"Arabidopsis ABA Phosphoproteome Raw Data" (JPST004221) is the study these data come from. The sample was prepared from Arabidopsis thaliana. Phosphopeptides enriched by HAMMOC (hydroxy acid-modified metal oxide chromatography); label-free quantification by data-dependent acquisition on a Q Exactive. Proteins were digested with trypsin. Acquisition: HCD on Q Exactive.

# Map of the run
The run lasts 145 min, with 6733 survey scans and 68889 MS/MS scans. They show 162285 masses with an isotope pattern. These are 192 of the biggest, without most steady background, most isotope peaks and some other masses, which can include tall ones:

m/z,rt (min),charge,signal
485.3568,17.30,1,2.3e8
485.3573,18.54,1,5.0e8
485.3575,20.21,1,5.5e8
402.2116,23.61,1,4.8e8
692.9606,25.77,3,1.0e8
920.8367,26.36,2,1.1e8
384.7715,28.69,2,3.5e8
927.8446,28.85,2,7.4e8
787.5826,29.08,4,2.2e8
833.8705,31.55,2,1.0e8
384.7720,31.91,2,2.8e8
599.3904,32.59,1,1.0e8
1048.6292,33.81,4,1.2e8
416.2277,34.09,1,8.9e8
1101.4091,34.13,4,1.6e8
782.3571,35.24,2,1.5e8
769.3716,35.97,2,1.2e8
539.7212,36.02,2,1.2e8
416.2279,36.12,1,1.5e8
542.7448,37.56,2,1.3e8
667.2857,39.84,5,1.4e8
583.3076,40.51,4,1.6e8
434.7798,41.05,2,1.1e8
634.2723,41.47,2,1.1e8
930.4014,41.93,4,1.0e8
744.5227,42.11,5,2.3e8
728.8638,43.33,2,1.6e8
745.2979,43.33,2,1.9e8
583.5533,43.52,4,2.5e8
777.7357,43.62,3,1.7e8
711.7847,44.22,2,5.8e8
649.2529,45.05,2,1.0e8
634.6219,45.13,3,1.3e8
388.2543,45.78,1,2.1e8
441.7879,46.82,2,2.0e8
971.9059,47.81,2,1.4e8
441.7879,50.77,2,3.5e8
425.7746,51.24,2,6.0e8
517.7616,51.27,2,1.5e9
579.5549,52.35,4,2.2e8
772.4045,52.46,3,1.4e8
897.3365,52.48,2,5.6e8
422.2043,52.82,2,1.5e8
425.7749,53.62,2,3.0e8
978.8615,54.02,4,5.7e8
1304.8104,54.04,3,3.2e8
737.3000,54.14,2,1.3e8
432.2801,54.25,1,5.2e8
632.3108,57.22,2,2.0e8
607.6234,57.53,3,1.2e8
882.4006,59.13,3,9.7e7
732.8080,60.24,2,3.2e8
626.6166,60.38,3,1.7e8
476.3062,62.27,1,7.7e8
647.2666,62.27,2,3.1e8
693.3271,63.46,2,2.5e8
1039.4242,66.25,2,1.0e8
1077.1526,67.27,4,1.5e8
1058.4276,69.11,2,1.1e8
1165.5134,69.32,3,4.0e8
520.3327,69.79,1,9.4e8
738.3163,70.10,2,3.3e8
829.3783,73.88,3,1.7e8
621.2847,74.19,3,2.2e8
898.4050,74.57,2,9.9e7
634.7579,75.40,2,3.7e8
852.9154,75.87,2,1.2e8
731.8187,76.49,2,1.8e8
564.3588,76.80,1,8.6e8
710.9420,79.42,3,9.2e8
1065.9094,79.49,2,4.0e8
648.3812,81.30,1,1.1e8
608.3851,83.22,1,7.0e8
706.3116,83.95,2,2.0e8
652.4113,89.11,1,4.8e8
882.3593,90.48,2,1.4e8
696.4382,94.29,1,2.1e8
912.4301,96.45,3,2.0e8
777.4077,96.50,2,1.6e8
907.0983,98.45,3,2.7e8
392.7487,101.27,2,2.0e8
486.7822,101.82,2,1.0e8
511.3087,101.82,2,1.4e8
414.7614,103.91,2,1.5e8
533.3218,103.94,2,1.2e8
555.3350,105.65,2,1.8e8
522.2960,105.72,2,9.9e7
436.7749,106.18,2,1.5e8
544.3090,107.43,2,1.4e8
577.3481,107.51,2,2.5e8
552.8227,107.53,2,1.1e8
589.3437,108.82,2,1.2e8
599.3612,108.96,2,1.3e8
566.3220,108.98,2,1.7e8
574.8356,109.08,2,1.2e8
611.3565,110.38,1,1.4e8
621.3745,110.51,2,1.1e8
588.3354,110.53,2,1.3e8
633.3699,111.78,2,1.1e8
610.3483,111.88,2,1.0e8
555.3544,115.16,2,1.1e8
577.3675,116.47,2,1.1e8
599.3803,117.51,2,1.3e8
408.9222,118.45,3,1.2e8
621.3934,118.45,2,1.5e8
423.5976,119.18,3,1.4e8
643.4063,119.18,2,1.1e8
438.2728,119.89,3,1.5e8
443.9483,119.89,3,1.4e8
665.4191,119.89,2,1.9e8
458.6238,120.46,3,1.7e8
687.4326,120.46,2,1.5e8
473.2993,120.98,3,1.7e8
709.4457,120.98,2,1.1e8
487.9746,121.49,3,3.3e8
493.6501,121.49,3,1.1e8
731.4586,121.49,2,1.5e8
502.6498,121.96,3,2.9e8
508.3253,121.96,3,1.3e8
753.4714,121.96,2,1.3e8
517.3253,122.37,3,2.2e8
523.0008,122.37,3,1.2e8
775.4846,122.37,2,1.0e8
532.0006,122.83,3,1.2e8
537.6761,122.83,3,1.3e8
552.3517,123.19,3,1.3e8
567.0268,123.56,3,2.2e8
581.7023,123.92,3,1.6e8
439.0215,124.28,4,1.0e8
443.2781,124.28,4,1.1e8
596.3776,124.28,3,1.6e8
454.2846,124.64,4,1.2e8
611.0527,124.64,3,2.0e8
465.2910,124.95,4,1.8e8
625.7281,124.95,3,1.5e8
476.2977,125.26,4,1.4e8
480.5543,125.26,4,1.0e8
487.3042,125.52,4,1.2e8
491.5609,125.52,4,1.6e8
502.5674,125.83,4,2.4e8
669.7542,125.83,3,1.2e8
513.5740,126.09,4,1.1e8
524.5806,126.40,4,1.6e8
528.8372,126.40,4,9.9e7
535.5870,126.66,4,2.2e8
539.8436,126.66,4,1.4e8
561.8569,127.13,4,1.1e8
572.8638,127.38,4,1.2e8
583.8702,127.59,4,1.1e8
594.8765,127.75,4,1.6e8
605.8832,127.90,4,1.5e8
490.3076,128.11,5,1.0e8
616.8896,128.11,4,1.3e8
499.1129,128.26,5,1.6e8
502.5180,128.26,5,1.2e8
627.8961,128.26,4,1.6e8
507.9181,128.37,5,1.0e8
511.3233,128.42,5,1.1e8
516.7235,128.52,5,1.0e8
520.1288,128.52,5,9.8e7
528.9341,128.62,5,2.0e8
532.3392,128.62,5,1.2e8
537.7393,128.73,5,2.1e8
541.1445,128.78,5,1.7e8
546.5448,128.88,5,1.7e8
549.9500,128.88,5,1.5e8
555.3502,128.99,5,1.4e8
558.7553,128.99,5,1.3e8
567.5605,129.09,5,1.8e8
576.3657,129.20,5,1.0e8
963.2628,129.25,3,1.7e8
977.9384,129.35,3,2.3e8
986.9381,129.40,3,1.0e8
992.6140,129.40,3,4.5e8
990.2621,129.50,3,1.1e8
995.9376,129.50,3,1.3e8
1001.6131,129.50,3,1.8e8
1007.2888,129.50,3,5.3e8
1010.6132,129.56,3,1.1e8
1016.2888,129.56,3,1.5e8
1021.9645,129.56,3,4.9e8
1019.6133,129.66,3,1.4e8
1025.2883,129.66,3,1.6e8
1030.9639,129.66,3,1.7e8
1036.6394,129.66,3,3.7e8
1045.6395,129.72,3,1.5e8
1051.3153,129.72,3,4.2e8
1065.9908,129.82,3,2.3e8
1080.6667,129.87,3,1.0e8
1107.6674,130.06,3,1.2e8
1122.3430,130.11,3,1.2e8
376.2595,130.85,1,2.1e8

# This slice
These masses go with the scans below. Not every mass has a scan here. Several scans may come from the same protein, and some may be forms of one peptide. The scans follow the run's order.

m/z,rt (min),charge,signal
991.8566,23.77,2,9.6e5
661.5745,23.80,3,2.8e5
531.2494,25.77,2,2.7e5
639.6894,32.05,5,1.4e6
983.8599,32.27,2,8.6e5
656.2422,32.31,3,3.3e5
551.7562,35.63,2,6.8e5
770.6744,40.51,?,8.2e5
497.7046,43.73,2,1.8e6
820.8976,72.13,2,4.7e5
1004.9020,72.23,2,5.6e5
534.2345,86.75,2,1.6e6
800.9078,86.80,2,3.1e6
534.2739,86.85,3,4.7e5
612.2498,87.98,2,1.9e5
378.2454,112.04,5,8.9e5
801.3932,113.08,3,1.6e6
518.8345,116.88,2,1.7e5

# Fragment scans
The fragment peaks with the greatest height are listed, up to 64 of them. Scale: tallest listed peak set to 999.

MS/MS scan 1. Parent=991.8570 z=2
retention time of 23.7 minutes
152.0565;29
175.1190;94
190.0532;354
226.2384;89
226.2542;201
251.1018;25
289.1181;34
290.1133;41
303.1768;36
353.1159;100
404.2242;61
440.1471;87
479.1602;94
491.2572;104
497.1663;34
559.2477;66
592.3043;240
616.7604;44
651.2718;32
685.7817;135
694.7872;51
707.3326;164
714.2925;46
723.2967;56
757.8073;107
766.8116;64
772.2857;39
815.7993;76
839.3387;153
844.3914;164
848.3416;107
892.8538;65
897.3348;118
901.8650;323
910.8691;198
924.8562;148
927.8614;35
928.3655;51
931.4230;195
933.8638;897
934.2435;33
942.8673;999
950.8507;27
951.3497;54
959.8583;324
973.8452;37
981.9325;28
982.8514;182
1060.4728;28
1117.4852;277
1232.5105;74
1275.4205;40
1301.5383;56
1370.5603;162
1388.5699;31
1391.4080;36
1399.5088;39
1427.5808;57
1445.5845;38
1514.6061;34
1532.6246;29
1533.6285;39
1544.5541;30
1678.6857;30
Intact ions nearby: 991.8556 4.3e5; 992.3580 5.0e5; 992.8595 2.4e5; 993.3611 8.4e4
Peak assignments: y1+ +R = 175.1190 | y2+ +Q = 303.1768 | y3+ +T = 404.2242 | y4+ +S = 491.2572 | y5+ +T = 592.3043 | y6+ +D = 707.3326 | y7+ +H = 844.3914 | y8+ +S = 931.4230 | y9+ +E = 1060.4728 | y10+ +G = 1117.4852 | y10++ = 559.2477 | y11+ +D = 1232.5105 | y11++ = 616.7604 | y12+ +S(ph) = 1399.5088 | y14++ +GS = 772.2857 | y15++ +S = 815.7993 | y16++ +Y = 897.3348 | b1+ +(ac)-M(ox) = 190.0532 | b2+ +Y = 353.1159 | b3+ +S = 440.1471 | b4+ +G = 497.1663 | b12+ = 1391.4080 | y12-H3PO4+ = 1301.5383 | y12-H3PO4++ = 651.2718 | y13-H3PO4+ = 1388.5699 | y13-H3PO4++ = 694.7872 | y14-H3PO4+ = 1445.5845 | y14-H3PO4++ = 723.2967 | y15-H3PO4+ = 1532.6246 | y15-H3PO4++ = 766.8116 | y16-H3PO4++ = 848.3416 | b2-CH4SO+ = 289.1181 | b4-H2O+ = 479.1602 | prec-H3PO4++ = 942.8673 | prec-CH4SO++ = 959.8583 | prec-H2O++ = 982.8514 | int(YS) = 251.1018 | y15-H3PO4+ isotope = 1533.6285
Sequences that fit:
  (ac)-M(ox)YSGSS(ph)DGESHDTSTQR - almost certain

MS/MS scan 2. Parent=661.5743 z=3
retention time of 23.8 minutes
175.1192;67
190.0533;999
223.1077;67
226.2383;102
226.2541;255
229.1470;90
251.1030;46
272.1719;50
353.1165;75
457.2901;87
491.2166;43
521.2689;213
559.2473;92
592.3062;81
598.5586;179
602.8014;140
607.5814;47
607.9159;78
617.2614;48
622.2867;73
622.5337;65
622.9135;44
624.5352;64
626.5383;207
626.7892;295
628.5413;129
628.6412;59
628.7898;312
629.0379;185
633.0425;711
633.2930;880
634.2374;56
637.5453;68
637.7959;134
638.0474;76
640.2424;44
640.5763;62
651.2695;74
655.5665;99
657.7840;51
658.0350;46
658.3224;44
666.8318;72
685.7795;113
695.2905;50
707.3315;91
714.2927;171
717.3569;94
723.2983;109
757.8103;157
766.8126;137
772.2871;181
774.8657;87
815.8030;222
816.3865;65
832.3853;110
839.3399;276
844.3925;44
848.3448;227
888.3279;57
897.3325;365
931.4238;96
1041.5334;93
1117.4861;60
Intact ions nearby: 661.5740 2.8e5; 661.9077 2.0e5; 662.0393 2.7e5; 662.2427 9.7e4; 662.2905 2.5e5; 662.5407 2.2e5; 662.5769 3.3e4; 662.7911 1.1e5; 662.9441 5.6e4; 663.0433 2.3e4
The same neutral mass as scan 1, in a different charge state and at about the same time. The peaks in common include that scan's y6+, y7+, y8+, y10+, y10++, y14++, y15++ and y16++.
Peak assignments: y1+ +R = 175.1192 | y5+ = 592.3062 | y6+ +D = 707.3315 | y7+ +H = 844.3925 | y8+ +S = 931.4238 | y10+ +GE = 1117.4861 | y10++ = 559.2473 | y14++ = 772.2871 | y15++ +S = 815.8030 | y16++ +Y = 897.3325 | y16+++ = 598.5586 | b1+ +(ac)-M(ox) = 190.0533 | b2+ +Y = 353.1165 | y12-H3PO4++ = 651.2695 | y14-H3PO4++ = 723.2983 | y15-H3PO4++ = 766.8126 | y16-H3PO4++ = 848.3448 | y16-H2O++ = 888.3279 | prec-CH4SO+++ = 640.2424 | prec-H2O+++ = 655.5665 | prec-CH4SO+++ isotope = 640.5763
Sequences that fit:
  (ac)-M(ox)YSGSS(ph)DGESHDTSTQR - highly likely
  (ac)-M(ox)YSGS(ph)SDGESHDTSTQR - less likely
Positional isomers that this scan does not fully resolve.

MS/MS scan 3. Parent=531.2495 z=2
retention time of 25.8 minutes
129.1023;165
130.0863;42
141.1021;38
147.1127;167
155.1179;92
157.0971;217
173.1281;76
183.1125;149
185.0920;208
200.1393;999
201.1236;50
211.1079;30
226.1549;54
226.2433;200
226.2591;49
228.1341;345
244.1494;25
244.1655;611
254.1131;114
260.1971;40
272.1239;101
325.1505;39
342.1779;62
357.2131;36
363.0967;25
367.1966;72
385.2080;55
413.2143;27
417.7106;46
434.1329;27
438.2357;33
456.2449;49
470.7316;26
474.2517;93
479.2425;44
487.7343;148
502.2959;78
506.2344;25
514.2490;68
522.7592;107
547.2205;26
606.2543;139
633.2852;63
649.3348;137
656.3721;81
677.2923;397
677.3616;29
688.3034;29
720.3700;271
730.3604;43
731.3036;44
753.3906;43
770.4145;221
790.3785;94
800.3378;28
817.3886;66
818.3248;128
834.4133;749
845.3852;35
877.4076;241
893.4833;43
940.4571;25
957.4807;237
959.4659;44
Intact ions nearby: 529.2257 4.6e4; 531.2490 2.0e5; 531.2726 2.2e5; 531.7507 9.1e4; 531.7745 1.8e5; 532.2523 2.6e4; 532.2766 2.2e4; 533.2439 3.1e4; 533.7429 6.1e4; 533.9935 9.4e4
Peak assignments: y1+ +K = 147.1127 | y2+ +P = 244.1655 | y5+ +SC(cam)D = 606.2543 | y6+ +A = 677.2923 | y7+ +L = 790.3785 | y8+ +S = 877.4076 | y9++ +P = 487.7343 | b2+ +SP = 185.0920 | b3+ +S = 272.1239 | b4+ +L = 385.2080 | b5+ +A = 456.2449 | y1-H2O+ = 129.1023 | y1-NH3+ = 130.0863 | y2-H2O+ = 226.1549 | b3-H2O+ = 254.1131 | b4-H2O+ = 367.1966 | b5-H2O+ = 438.2357 | a2+ = 157.0971 | a4+ = 357.2131 | int(SC(cam)D) = 363.0967 | int(ASC(cam)D) = 434.1329
Sequences that fit:
  SPSLASC(cam)DPK - almost certain
Probable co-eluting peptide: NLNAM(ox)NQLK (2+), giving b2+ = 228.1341 | y2+ = 260.1971 | b3+ = 342.1779 | b4+ = 413.2143 | y4+ = 502.2959 | y5+ = 649.3348 | y6+ = 720.3700 | y7+ = 834.4133

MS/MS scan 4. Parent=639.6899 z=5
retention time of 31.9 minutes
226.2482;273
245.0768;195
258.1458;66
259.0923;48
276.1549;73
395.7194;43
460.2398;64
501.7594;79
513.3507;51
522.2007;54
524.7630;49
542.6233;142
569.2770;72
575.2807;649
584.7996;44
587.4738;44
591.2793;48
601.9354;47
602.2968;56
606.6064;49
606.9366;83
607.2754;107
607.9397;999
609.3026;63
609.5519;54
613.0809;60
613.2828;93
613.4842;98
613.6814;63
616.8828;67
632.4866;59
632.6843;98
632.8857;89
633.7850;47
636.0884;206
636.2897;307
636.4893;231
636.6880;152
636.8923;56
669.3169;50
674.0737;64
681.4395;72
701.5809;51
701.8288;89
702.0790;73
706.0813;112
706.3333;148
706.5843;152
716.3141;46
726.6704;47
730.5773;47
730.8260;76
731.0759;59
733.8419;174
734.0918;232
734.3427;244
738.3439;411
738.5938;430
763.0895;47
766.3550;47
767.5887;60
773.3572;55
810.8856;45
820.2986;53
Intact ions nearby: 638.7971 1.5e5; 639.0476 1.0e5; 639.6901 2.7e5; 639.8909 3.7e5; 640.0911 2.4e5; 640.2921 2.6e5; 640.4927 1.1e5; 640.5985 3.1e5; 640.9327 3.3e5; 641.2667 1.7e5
Peak assignments: -
Sequences that fit: no confident match

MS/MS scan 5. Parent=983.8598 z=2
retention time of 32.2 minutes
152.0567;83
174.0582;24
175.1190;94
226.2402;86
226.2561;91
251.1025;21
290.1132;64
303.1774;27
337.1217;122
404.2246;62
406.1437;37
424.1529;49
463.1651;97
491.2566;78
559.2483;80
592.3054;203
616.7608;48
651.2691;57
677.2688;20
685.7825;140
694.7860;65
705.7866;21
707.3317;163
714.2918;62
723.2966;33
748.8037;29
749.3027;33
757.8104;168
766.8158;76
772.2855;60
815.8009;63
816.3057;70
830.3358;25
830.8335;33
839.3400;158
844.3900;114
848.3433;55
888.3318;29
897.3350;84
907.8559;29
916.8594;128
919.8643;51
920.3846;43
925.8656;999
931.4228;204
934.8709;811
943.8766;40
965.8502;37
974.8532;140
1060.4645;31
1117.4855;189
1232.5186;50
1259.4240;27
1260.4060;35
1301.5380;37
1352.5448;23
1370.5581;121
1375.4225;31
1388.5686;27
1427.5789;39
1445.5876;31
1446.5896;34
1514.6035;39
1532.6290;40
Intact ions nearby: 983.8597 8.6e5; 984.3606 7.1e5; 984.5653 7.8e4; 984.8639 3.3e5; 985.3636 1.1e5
Compared with scan 1, the neutral mass is about 15.99 Da lighter. Recurring here: scan 1's y9+, y10+, y10++, y11+, y11++, y14++, y15++ and y16++. Shifted by that mass: that scan's b1+ to 174.0582, b2+ to 337.1217, b3+ to 424.1529, b12+ to 1375.4225.
Peak assignments: y1+ +R = 175.1190 | y2+ +Q = 303.1774 | y3+ +T = 404.2246 | y4+ +S = 491.2566 | y5+ +T = 592.3054 | y6+ +D = 707.3317 | y7+ +H = 844.3900 | y8+ +S = 931.4228 | y9+ +E = 1060.4645 | y10+ +G = 1117.4855 | y10++ = 559.2483 | y11+ +D = 1232.5186 | y11++ = 616.7608 | y14++ +GSS(ph) = 772.2855 | y15++ +S = 815.8009 | y16++ +Y = 897.3350 | b1+ +(ac)-M = 174.0582 | b2+ +Y = 337.1217 | b3+ +S = 424.1529 | b12+ = 1375.4225 | y12-H3PO4+ = 1301.5380 | y12-H3PO4++ = 651.2691 | y13-H3PO4+ = 1388.5686 | y13-H3PO4++ = 694.7860 | y14-H3PO4+ = 1445.5876 | y14-H3PO4++ = 723.2966 | y15-H3PO4+ = 1532.6290 | y15-H3PO4++ = 766.8158 | y16-H3PO4++ = 848.3433 | y16-H2O++ = 888.3318 | b3-H2O+ = 406.1437 | b4-H2O+ = 463.1651 | prec-H3PO4++ = 934.8709 | prec-H2O++ = 974.8532 | int(YS) = 251.1025 | y15++ isotope = 816.3057 | y14-H3PO4+ isotope = 1446.5896
Sequences that fit:
  (ac)-MYSGSS(ph)DGESHDTSTQR - highly likely

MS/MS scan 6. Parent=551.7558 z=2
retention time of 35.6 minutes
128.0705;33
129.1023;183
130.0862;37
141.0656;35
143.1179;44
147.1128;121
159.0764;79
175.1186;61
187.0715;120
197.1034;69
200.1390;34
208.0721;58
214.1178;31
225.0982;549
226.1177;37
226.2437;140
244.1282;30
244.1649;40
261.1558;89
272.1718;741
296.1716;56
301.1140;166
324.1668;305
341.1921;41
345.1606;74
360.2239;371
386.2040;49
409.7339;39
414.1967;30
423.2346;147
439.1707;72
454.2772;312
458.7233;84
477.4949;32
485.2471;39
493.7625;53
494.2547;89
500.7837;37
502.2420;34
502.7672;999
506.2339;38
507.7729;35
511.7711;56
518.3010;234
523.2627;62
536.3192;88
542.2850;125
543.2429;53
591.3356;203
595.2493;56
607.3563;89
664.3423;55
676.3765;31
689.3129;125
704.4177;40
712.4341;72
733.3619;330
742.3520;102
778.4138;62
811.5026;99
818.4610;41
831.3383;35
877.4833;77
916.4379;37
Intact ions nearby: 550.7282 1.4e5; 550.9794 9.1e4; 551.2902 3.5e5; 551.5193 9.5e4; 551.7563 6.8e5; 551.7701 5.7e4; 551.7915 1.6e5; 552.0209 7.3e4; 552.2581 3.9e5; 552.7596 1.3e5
Peak assignments: y1+ +R = 175.1186 | y2+ +P = 272.1718 | y3+ +S(ph) = 439.1707 | y5+ +HL = 689.3129 | y5++ = 345.1606 | y7+ +NL = 916.4379 | y7++ = 458.7233 | b2+ +GE = 187.0715 | b3+ +N = 301.1140 | b4+ +L = 414.1967 | b6+ +HL = 664.3423 | b7+ +S(ph) = 831.3383 | y3-H3PO4+ = 341.1921 | y4-H3PO4+ = 454.2772 | y5-H3PO4+ = 591.3356 | y5-H3PO4++ = 296.1716 | y6-H3PO4+ = 704.4177 | y7-H3PO4+ = 818.4610 | y7-H3PO4++ = 409.7339 | b7-H3PO4+ = 733.3619 | a2+ = 159.0764 | a4+ = 386.2040 | prec-H3PO4++ = 502.7672 | prec-NH3++ = 543.2429
Sequences that fit:
  GENLHLS(ph)PR - almost certain

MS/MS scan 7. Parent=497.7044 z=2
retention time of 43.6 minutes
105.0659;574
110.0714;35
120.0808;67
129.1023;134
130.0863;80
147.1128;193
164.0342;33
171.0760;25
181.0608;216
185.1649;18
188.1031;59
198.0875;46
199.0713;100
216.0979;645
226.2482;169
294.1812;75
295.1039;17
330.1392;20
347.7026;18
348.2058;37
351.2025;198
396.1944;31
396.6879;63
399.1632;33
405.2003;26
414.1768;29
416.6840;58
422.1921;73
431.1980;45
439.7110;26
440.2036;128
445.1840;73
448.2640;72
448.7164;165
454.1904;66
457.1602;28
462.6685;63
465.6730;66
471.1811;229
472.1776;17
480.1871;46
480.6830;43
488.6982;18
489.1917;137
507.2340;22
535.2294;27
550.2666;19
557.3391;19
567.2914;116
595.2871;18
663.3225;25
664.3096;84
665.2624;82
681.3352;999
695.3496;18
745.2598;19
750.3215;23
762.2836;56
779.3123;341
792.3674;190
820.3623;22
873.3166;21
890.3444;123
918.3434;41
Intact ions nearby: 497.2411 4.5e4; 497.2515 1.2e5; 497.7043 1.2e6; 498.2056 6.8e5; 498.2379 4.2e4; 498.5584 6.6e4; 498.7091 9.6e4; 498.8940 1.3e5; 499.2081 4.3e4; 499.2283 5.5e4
Peak assignments: y1+ +K = 147.1128 | y2+ +F = 294.1812 | y3+ +G = 351.2025 | y6+ +NS(ph)F = 779.3123 | y7++ +Q = 454.1904 | b2+ +SQ = 216.0979 | b3+ +N = 330.1392 | y1-H2O+ = 129.1023 | y1-NH3+ = 130.0863 | y5-H3PO4+ = 567.2914 | y6-H3PO4+ = 681.3352 | y6-NH3+ = 762.2836 | y7-NH3+ = 890.3444 | y7-H3PO4++ = 405.2003 | y7-H2O++ = 445.1840 | b2-H2O+ = 198.0875 | b2-NH3+ = 199.0713 | b4-H3PO4+ = 399.1632 | b7-H3PO4+ = 750.3215 | a2+ = 188.1031 | prec-H3PO4++ = 448.7164 | prec-H2O++ = 488.6982 | prec-NH3++ = 489.1917 | immonium F = 120.0808
Sequences that fit:
  SQNS(ph)FGFK - almost certain

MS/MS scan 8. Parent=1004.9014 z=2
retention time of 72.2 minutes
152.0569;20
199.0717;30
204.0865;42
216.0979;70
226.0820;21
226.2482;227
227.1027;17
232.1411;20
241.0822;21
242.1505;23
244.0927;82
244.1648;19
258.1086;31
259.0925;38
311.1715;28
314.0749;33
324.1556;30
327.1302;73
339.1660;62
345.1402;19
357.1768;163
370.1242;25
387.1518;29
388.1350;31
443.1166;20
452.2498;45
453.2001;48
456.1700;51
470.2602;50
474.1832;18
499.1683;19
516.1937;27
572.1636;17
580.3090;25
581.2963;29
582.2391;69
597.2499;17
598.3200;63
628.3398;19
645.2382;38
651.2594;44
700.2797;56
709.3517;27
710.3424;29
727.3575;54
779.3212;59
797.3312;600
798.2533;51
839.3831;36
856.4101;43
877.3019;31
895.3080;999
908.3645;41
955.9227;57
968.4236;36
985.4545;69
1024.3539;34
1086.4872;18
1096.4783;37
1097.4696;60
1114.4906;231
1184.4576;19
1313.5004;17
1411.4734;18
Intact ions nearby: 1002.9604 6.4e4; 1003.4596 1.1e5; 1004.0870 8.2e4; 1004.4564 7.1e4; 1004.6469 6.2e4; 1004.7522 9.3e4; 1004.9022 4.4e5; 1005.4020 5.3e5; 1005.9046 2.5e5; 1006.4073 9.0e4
Peak assignments: y2+ +S(ph)Q = 314.0749 | y3+ +E = 443.1166 | y4+ +E = 572.1636 | y6+ +PE = 798.2533 | y7+ +P = 895.3080 | y8+ +E = 1024.3539 | y11+ +EEE = 1411.4734 | b2+ +EN = 244.0927 | b3+ +L = 357.1768 | b4+ +L = 470.2602 | b5+ +Q = 598.3200 | b6+ +E = 727.3575 | b7+ +E = 856.4101 | b8+ +E = 985.4545 | b9+ +E = 1114.4906 | y3-H3PO4+ = 345.1402 | y4-H3PO4+ = 474.1832 | y6-H3PO4+ = 700.2797 | y7-H3PO4+ = 797.3312 | y7-H2O+ = 877.3019 | y10-H3PO4+ = 1184.4576 | y11-H3PO4+ = 1313.5004 | b2-H2O+ = 226.0820 | b3-H2O+ = 339.1660 | b4-H2O+ = 452.2498 | b5-H2O+ = 580.3090 | b5-NH3+ = 581.2963 | b6-H2O+ = 709.3517 | b6-NH3+ = 710.3424 | b7-NH3+ = 839.3831 | b8-NH3+ = 968.4236 | b9-H2O+ = 1096.4783 | b9-NH3+ = 1097.4696 | a2+ = 216.0979 | int(EP) = 227.1027 | int(EE-H2O) = 241.0822 | int(LQ) = 242.1505 | int(QE) = 258.1086 | int(EE) = 259.0925 | int(EPP) = 324.1556 | int(EEE-H2O) = 370.1242 | int(QEE) = 387.1518 | int(EEE) = 388.1350 | int(EEPP) = 453.2001 | int(QEEE) = 516.1937 | int(PPEEE) = 582.2391
Sequences that fit:
  ENLLQEEEEPPEEES(ph)Q - almost certain

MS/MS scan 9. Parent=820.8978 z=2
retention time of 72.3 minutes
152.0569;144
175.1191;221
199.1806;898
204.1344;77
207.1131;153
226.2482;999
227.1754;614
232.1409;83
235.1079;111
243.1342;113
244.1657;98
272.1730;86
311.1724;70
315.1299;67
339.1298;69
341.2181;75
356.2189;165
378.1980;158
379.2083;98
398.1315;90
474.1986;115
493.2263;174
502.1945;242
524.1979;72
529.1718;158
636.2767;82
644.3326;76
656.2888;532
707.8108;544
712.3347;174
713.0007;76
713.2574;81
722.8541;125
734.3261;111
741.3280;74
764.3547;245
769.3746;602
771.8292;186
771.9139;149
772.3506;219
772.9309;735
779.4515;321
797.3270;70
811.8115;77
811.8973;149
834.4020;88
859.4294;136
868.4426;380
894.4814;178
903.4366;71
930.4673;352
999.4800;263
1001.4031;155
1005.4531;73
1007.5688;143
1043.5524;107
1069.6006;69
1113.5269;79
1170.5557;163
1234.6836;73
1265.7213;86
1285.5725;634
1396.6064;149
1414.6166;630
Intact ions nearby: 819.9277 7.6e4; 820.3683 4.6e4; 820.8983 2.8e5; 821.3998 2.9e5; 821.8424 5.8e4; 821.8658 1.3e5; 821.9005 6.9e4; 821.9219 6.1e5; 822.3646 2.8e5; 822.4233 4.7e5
Peak assignments: y2+ +GK = 204.1344 | y4+ +SS = 378.1980 | y5+ +D = 493.2263 | y6+ +Y = 656.2888 | y7+ +I = 769.3746 | y8+ +V = 868.4426 | y9+ +M = 999.4800 | y10+ +N = 1113.5269 | y11+ +G = 1170.5557 | y12+ +N(deam) = 1285.5725 | y13+ +E = 1414.6166 | y13++ = 707.8108 | y14++ +L = 764.3547 | b2+ +IL = 227.1754 | b3+ +E = 356.2189 | y13-H2O+ = 1396.6064 | a2+ = 199.1806 | prec-H2O++ = 811.8973 | int(LE) = 243.1342
Sequences that fit:
  ILEN(deam)GNMVIYDSSGK - almost certain

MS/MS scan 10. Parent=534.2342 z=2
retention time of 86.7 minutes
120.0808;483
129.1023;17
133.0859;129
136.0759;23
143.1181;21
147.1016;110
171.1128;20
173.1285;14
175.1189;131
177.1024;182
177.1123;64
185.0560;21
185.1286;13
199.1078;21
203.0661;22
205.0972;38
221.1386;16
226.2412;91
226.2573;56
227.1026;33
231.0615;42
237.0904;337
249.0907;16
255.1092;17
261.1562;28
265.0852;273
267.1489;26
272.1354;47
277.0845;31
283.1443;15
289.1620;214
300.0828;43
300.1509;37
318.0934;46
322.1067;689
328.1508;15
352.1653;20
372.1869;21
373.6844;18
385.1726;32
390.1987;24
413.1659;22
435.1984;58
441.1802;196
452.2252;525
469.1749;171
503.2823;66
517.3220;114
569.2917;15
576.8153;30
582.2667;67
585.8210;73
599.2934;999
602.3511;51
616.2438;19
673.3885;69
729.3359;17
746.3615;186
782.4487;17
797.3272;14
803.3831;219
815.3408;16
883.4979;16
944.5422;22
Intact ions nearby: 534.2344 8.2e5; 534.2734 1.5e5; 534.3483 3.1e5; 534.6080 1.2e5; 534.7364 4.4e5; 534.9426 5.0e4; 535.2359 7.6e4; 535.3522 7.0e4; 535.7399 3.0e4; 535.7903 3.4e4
Peak assignments: y1+ +R = 175.1189 | y2+ +N = 289.1620 | y3+ +Y = 452.2252 | y4+ +F = 599.2934 | y4++ = 300.1509 | y5+ +F = 746.3615 | y5++ = 373.6844 | y6+ +G = 803.3831 | b2+ +C(triox)L = 265.0852 | b3+ +G = 322.1067 | b4+ +F = 469.1749 | b5+ +F = 616.2438 | y2-NH3+ = 272.1354 | y3-NH3+ = 435.1984 | y4-NH3+ = 582.2667 | y5-NH3+ = 729.3359 | a2+ = 237.0904 | a4+ = 441.1802 | int(LG-CO) = 143.1181 | int(LG) = 171.1128 | int(GF-CO) = 177.1024 | int(GF) = 205.0972 | int(GFF) = 352.1653 | immonium F = 120.0808 | immonium Y = 136.0759
Sequences that fit:
  C(triox)LGFFYNR - highly likely

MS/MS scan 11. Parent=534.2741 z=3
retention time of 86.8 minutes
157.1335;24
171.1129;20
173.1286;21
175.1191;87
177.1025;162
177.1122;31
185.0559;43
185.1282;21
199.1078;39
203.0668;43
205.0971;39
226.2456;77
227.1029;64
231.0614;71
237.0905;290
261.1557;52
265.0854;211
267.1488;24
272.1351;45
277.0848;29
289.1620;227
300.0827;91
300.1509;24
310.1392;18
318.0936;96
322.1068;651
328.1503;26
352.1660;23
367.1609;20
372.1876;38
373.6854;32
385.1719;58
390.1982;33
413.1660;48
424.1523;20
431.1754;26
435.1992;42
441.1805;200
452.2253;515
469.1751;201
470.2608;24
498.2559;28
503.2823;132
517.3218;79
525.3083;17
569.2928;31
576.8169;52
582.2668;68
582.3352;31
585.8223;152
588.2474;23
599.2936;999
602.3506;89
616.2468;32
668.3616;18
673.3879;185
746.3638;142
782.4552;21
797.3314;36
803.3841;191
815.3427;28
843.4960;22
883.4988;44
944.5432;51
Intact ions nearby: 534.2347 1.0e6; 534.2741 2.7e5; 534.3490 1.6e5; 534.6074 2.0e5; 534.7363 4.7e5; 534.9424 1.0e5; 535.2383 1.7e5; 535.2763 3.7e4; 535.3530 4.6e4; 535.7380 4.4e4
Peak assignments: y2+ +NK = 261.1557 | y3+ +E = 390.1982 | y4+ +I = 503.2823 | y5+ +V = 602.3506 | y6+ +A = 673.3879 | y8+ +GI = 843.4960 | y9+ +T = 944.5432 | y11++ +PE = 585.8223 | b2+ +DD = 231.0614 | b3+ +S = 318.0936 | b4+ +I = 431.1754 | b8+ = 815.3427 | y3-H2O+ = 372.1876 | y11-H2O++ = 576.8169 | b3-H2O+ = 300.0827 | b4-H2O+ = 413.1660 | b8-H2O+ = 797.3314 | a2+ = 203.0668
Sequences that fit:
  DDSIPETGIAVIENK - almost certain

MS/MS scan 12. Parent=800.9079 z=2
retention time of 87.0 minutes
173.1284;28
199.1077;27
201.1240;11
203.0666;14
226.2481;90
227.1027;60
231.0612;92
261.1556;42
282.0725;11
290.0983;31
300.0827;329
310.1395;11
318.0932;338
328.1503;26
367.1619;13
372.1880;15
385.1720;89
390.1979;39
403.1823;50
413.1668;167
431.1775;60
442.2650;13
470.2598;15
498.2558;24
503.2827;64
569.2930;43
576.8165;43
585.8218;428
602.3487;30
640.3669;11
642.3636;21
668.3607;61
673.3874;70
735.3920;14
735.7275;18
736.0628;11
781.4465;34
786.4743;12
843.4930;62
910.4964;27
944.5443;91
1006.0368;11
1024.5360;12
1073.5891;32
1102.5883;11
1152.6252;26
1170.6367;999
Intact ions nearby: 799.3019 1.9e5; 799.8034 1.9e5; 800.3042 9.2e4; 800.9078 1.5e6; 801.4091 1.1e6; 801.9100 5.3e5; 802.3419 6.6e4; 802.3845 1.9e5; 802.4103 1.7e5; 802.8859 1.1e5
Same neutral mass as scan 11, at another charge and at about the same time. Recurring here: that scan's y2+, y3+, y4+, y5+, y6+, y8+, y9+ and y11++.
Peak assignments: y2+ +NK = 261.1556 | y3+ +E = 390.1979 | y4+ +I = 503.2827 | y5+ +V = 602.3487 | y6+ +A = 673.3874 | y7+ +I = 786.4743 | y8+ +G = 843.4930 | y9+ +T = 944.5443 | y10+ +E = 1073.5891 | y11+ +P = 1170.6367 | y11++ = 585.8218 | y12++ +I = 642.3636 | b2+ +DD = 231.0612 | b3+ +S = 318.0932 | b4+ +I = 431.1775 | y3-H2O+ = 372.1880 | y11-H2O+ = 1152.6252 | y11-H2O++ = 576.8165 | b3-H2O+ = 300.0827 | b4-H2O+ = 413.1668 | a2+ = 203.0666 | a3+ = 290.0983 | a4+ = 403.1823 | int(SI-CO) = 173.1284 | int(PE-CO) = 199.1077 | int(SI) = 201.1240 | int(PE) = 227.1027 | int(PET-H2O) = 310.1395 | int(PET) = 328.1503 | int(PETG) = 385.1720 | int(PETGI) = 498.2558 | int(PETGIA) = 569.2930
Sequences that fit:
  DDSIPETGIAVIENK - almost certain

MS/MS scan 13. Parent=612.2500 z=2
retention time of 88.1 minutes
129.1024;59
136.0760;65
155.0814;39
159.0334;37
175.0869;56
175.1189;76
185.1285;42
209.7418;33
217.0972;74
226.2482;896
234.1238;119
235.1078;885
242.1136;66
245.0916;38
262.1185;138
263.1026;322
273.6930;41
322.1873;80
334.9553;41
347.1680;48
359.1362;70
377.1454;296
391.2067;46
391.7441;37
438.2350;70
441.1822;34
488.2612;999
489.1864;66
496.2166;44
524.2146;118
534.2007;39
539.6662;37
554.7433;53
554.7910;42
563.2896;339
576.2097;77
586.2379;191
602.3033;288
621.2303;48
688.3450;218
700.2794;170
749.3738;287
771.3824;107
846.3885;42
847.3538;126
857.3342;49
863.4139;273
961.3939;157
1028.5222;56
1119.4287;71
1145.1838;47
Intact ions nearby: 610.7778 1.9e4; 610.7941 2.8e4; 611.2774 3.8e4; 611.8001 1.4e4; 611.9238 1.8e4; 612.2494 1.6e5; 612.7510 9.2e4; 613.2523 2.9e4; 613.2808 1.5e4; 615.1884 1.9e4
Peak assignments: y1+ +R = 175.1189 | y2+ +F = 322.1873 | y3+ +S(ph) = 489.1864 | y4+ +P = 586.2379 | y5+ +N = 700.2794 | y6+ +F = 847.3538 | y7+ +N = 961.3939 | b2+ +DF = 263.1026 | b3+ +N = 377.1454 | b4+ +F = 524.2146 | y3-H3PO4+ = 391.2067 | y4-H3PO4+ = 488.2612 | y5-H3PO4+ = 602.3033 | y6-H3PO4+ = 749.3738 | y7-H3PO4+ = 863.4139 | b2-H2O+ = 245.0916 | b3-H2O+ = 359.1362 | b5-NH3+ = 621.2303 | a2+ = 235.1078 | a4+ = 496.2166 | int(FN-CO) = 234.1238 | int(FN) = 262.1185
Sequences that fit:
  DFNFNPS(ph)FR - almost certain

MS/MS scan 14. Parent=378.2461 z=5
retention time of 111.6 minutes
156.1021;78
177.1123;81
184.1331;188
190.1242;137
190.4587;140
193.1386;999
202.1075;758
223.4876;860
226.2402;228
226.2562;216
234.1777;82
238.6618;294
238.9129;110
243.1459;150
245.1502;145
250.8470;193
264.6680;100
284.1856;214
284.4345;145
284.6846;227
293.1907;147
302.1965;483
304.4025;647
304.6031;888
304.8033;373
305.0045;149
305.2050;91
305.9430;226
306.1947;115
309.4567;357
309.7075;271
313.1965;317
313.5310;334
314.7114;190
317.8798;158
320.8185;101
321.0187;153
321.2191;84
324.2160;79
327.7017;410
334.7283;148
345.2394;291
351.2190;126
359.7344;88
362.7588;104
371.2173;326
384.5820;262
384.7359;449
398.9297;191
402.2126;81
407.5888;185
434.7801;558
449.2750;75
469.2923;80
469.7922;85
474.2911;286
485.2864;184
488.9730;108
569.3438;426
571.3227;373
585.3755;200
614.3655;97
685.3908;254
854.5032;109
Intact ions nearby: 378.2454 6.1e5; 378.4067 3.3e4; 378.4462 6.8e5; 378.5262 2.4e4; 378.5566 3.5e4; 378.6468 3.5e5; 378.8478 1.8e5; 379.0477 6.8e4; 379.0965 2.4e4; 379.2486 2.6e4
Peak assignments: -
Sequences that fit: no reliable match

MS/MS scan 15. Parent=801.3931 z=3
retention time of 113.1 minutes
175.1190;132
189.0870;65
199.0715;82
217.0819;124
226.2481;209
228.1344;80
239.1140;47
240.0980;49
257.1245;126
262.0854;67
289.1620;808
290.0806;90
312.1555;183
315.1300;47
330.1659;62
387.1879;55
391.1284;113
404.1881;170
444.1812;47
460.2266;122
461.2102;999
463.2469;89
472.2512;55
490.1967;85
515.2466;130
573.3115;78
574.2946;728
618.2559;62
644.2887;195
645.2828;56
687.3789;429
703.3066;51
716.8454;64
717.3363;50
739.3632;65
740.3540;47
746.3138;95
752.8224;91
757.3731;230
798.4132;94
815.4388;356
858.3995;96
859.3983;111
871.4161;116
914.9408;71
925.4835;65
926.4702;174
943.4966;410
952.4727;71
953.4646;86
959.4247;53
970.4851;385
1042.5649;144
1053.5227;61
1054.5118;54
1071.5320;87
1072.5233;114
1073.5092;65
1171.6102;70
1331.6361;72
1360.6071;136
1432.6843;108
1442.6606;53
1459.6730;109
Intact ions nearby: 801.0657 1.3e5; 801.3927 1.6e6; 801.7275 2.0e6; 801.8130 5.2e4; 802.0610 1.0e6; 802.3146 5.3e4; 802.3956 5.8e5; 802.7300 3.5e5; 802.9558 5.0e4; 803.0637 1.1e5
Peak assignments: y1+ +R = 175.1190 | y2+ +N = 289.1620 | y4+ +GN = 460.2266 | y5+ +L = 573.3115 | b2+ +DT = 217.0819 | b3+ +L = 330.1659 | b4+ +G = 387.1879 | b5+ +Q = 515.2466 | b6+ +E = 644.2887 | b7+ +I = 757.3731 | b8+ +N = 871.4161 | b9+ +V = 970.4851 | b10+ +T = 1071.5320 | b12+ +C(cam)E = 1360.6071 | b13+ +V = 1459.6730 | y8-NH3+ = 925.4835 | y8-NH3++ = 463.2469 | b2-H2O+ = 199.0715 | b3-H2O+ = 312.1555 | b7-H2O+ = 739.3632 | b9-H2O+ = 952.4727 | b9-NH3+ = 953.4646 | b10-H2O+ = 1053.5227 | b10-NH3+ = 1054.5118 | b13-NH3+ = 1442.6606 | a2+ = 189.0870 | int(GQE) = 315.1300 | int(TC(cam)E) = 391.1284 | int(VTC(cam)E) = 490.1967
Sequences that fit:
  DTLGQEINVTC(cam)EVQQLLGNNR picked at isotope +1 - highly likely

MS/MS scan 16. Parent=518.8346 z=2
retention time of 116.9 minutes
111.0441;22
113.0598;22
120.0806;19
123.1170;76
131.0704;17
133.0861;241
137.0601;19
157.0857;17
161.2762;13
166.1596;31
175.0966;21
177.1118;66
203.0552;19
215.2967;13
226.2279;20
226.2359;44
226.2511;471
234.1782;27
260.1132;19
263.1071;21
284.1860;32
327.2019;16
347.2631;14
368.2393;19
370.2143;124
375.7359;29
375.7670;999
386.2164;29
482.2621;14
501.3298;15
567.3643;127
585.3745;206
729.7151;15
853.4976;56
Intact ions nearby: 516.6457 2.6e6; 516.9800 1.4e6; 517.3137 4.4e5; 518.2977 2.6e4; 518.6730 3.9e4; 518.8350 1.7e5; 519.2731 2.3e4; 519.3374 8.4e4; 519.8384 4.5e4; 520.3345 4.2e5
Peak assignments: -
Sequences that fit: no peptide assigned

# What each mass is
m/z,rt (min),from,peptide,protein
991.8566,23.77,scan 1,(ac)-M(ox)YSGSS(ph)DGESHDTSTQR,TON2
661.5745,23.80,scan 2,(ac)-M(ox)YSGSS(ph)DGESHDTSTQR (site uncertain),TON2
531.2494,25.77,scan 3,SPSLASC(cam)DPK,At1g78850
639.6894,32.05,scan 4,unknown,-
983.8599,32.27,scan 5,(ac)-MYSGSS(ph)DGESHDTSTQR,TON2
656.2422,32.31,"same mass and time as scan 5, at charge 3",(ac)-MYSGSS(ph)DGESHDTSTQR,TON2
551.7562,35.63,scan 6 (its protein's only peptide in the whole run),GENLHLS(ph)PR,"Core-2/I-branching beta-1,6-N-acetylglucosaminyltransferase family protein (Q9LVD1) (rests on one peptide)"
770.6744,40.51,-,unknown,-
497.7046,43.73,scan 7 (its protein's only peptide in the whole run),SQNS(ph)FGFK,WRKY61 (rests on one peptide)
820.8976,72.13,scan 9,ILEN(deam)GNMVIYDSSGK,At1g78850
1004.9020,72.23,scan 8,ENLLQEEEEPPEEES(ph)Q,TON2
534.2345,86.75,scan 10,C(triox)LGFFYNR,At1g78850 (or a close relative)
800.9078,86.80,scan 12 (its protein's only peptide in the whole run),DDSIPETGIAVIENK,CHI1 (rests on one peptide)
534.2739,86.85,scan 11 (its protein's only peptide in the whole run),DDSIPETGIAVIENK,CHI1 (rests on one peptide)
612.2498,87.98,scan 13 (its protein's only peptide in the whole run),DFNFNPS(ph)FR,hypothetical protein (A0A7G2EML3) (rests on one peptide)
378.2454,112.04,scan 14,unknown,-
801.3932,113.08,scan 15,DTLGQEINVTC(cam)EVQQLLGNNR picked at isotope +1,atpB
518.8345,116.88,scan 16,unknown,-

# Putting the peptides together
- Scans 1, 2, 5 and 8: 2 peptides of Probable serine/threonine-protein phosphatase 2A regulatory subunit B'' subunit TON2 (TON2, Q9FEE2). These scans cover residues 1-17 and 465-480 of its 480 residues.
- Scans 3, 9 and 10: 3 peptides of EP1-like glycoprotein 3 (At1g78850, Q9ZVA4). These scans cover residues 138-152, 350-359 and 397-404 of its 441 residues. 1 of the peptides could also come from a close relative.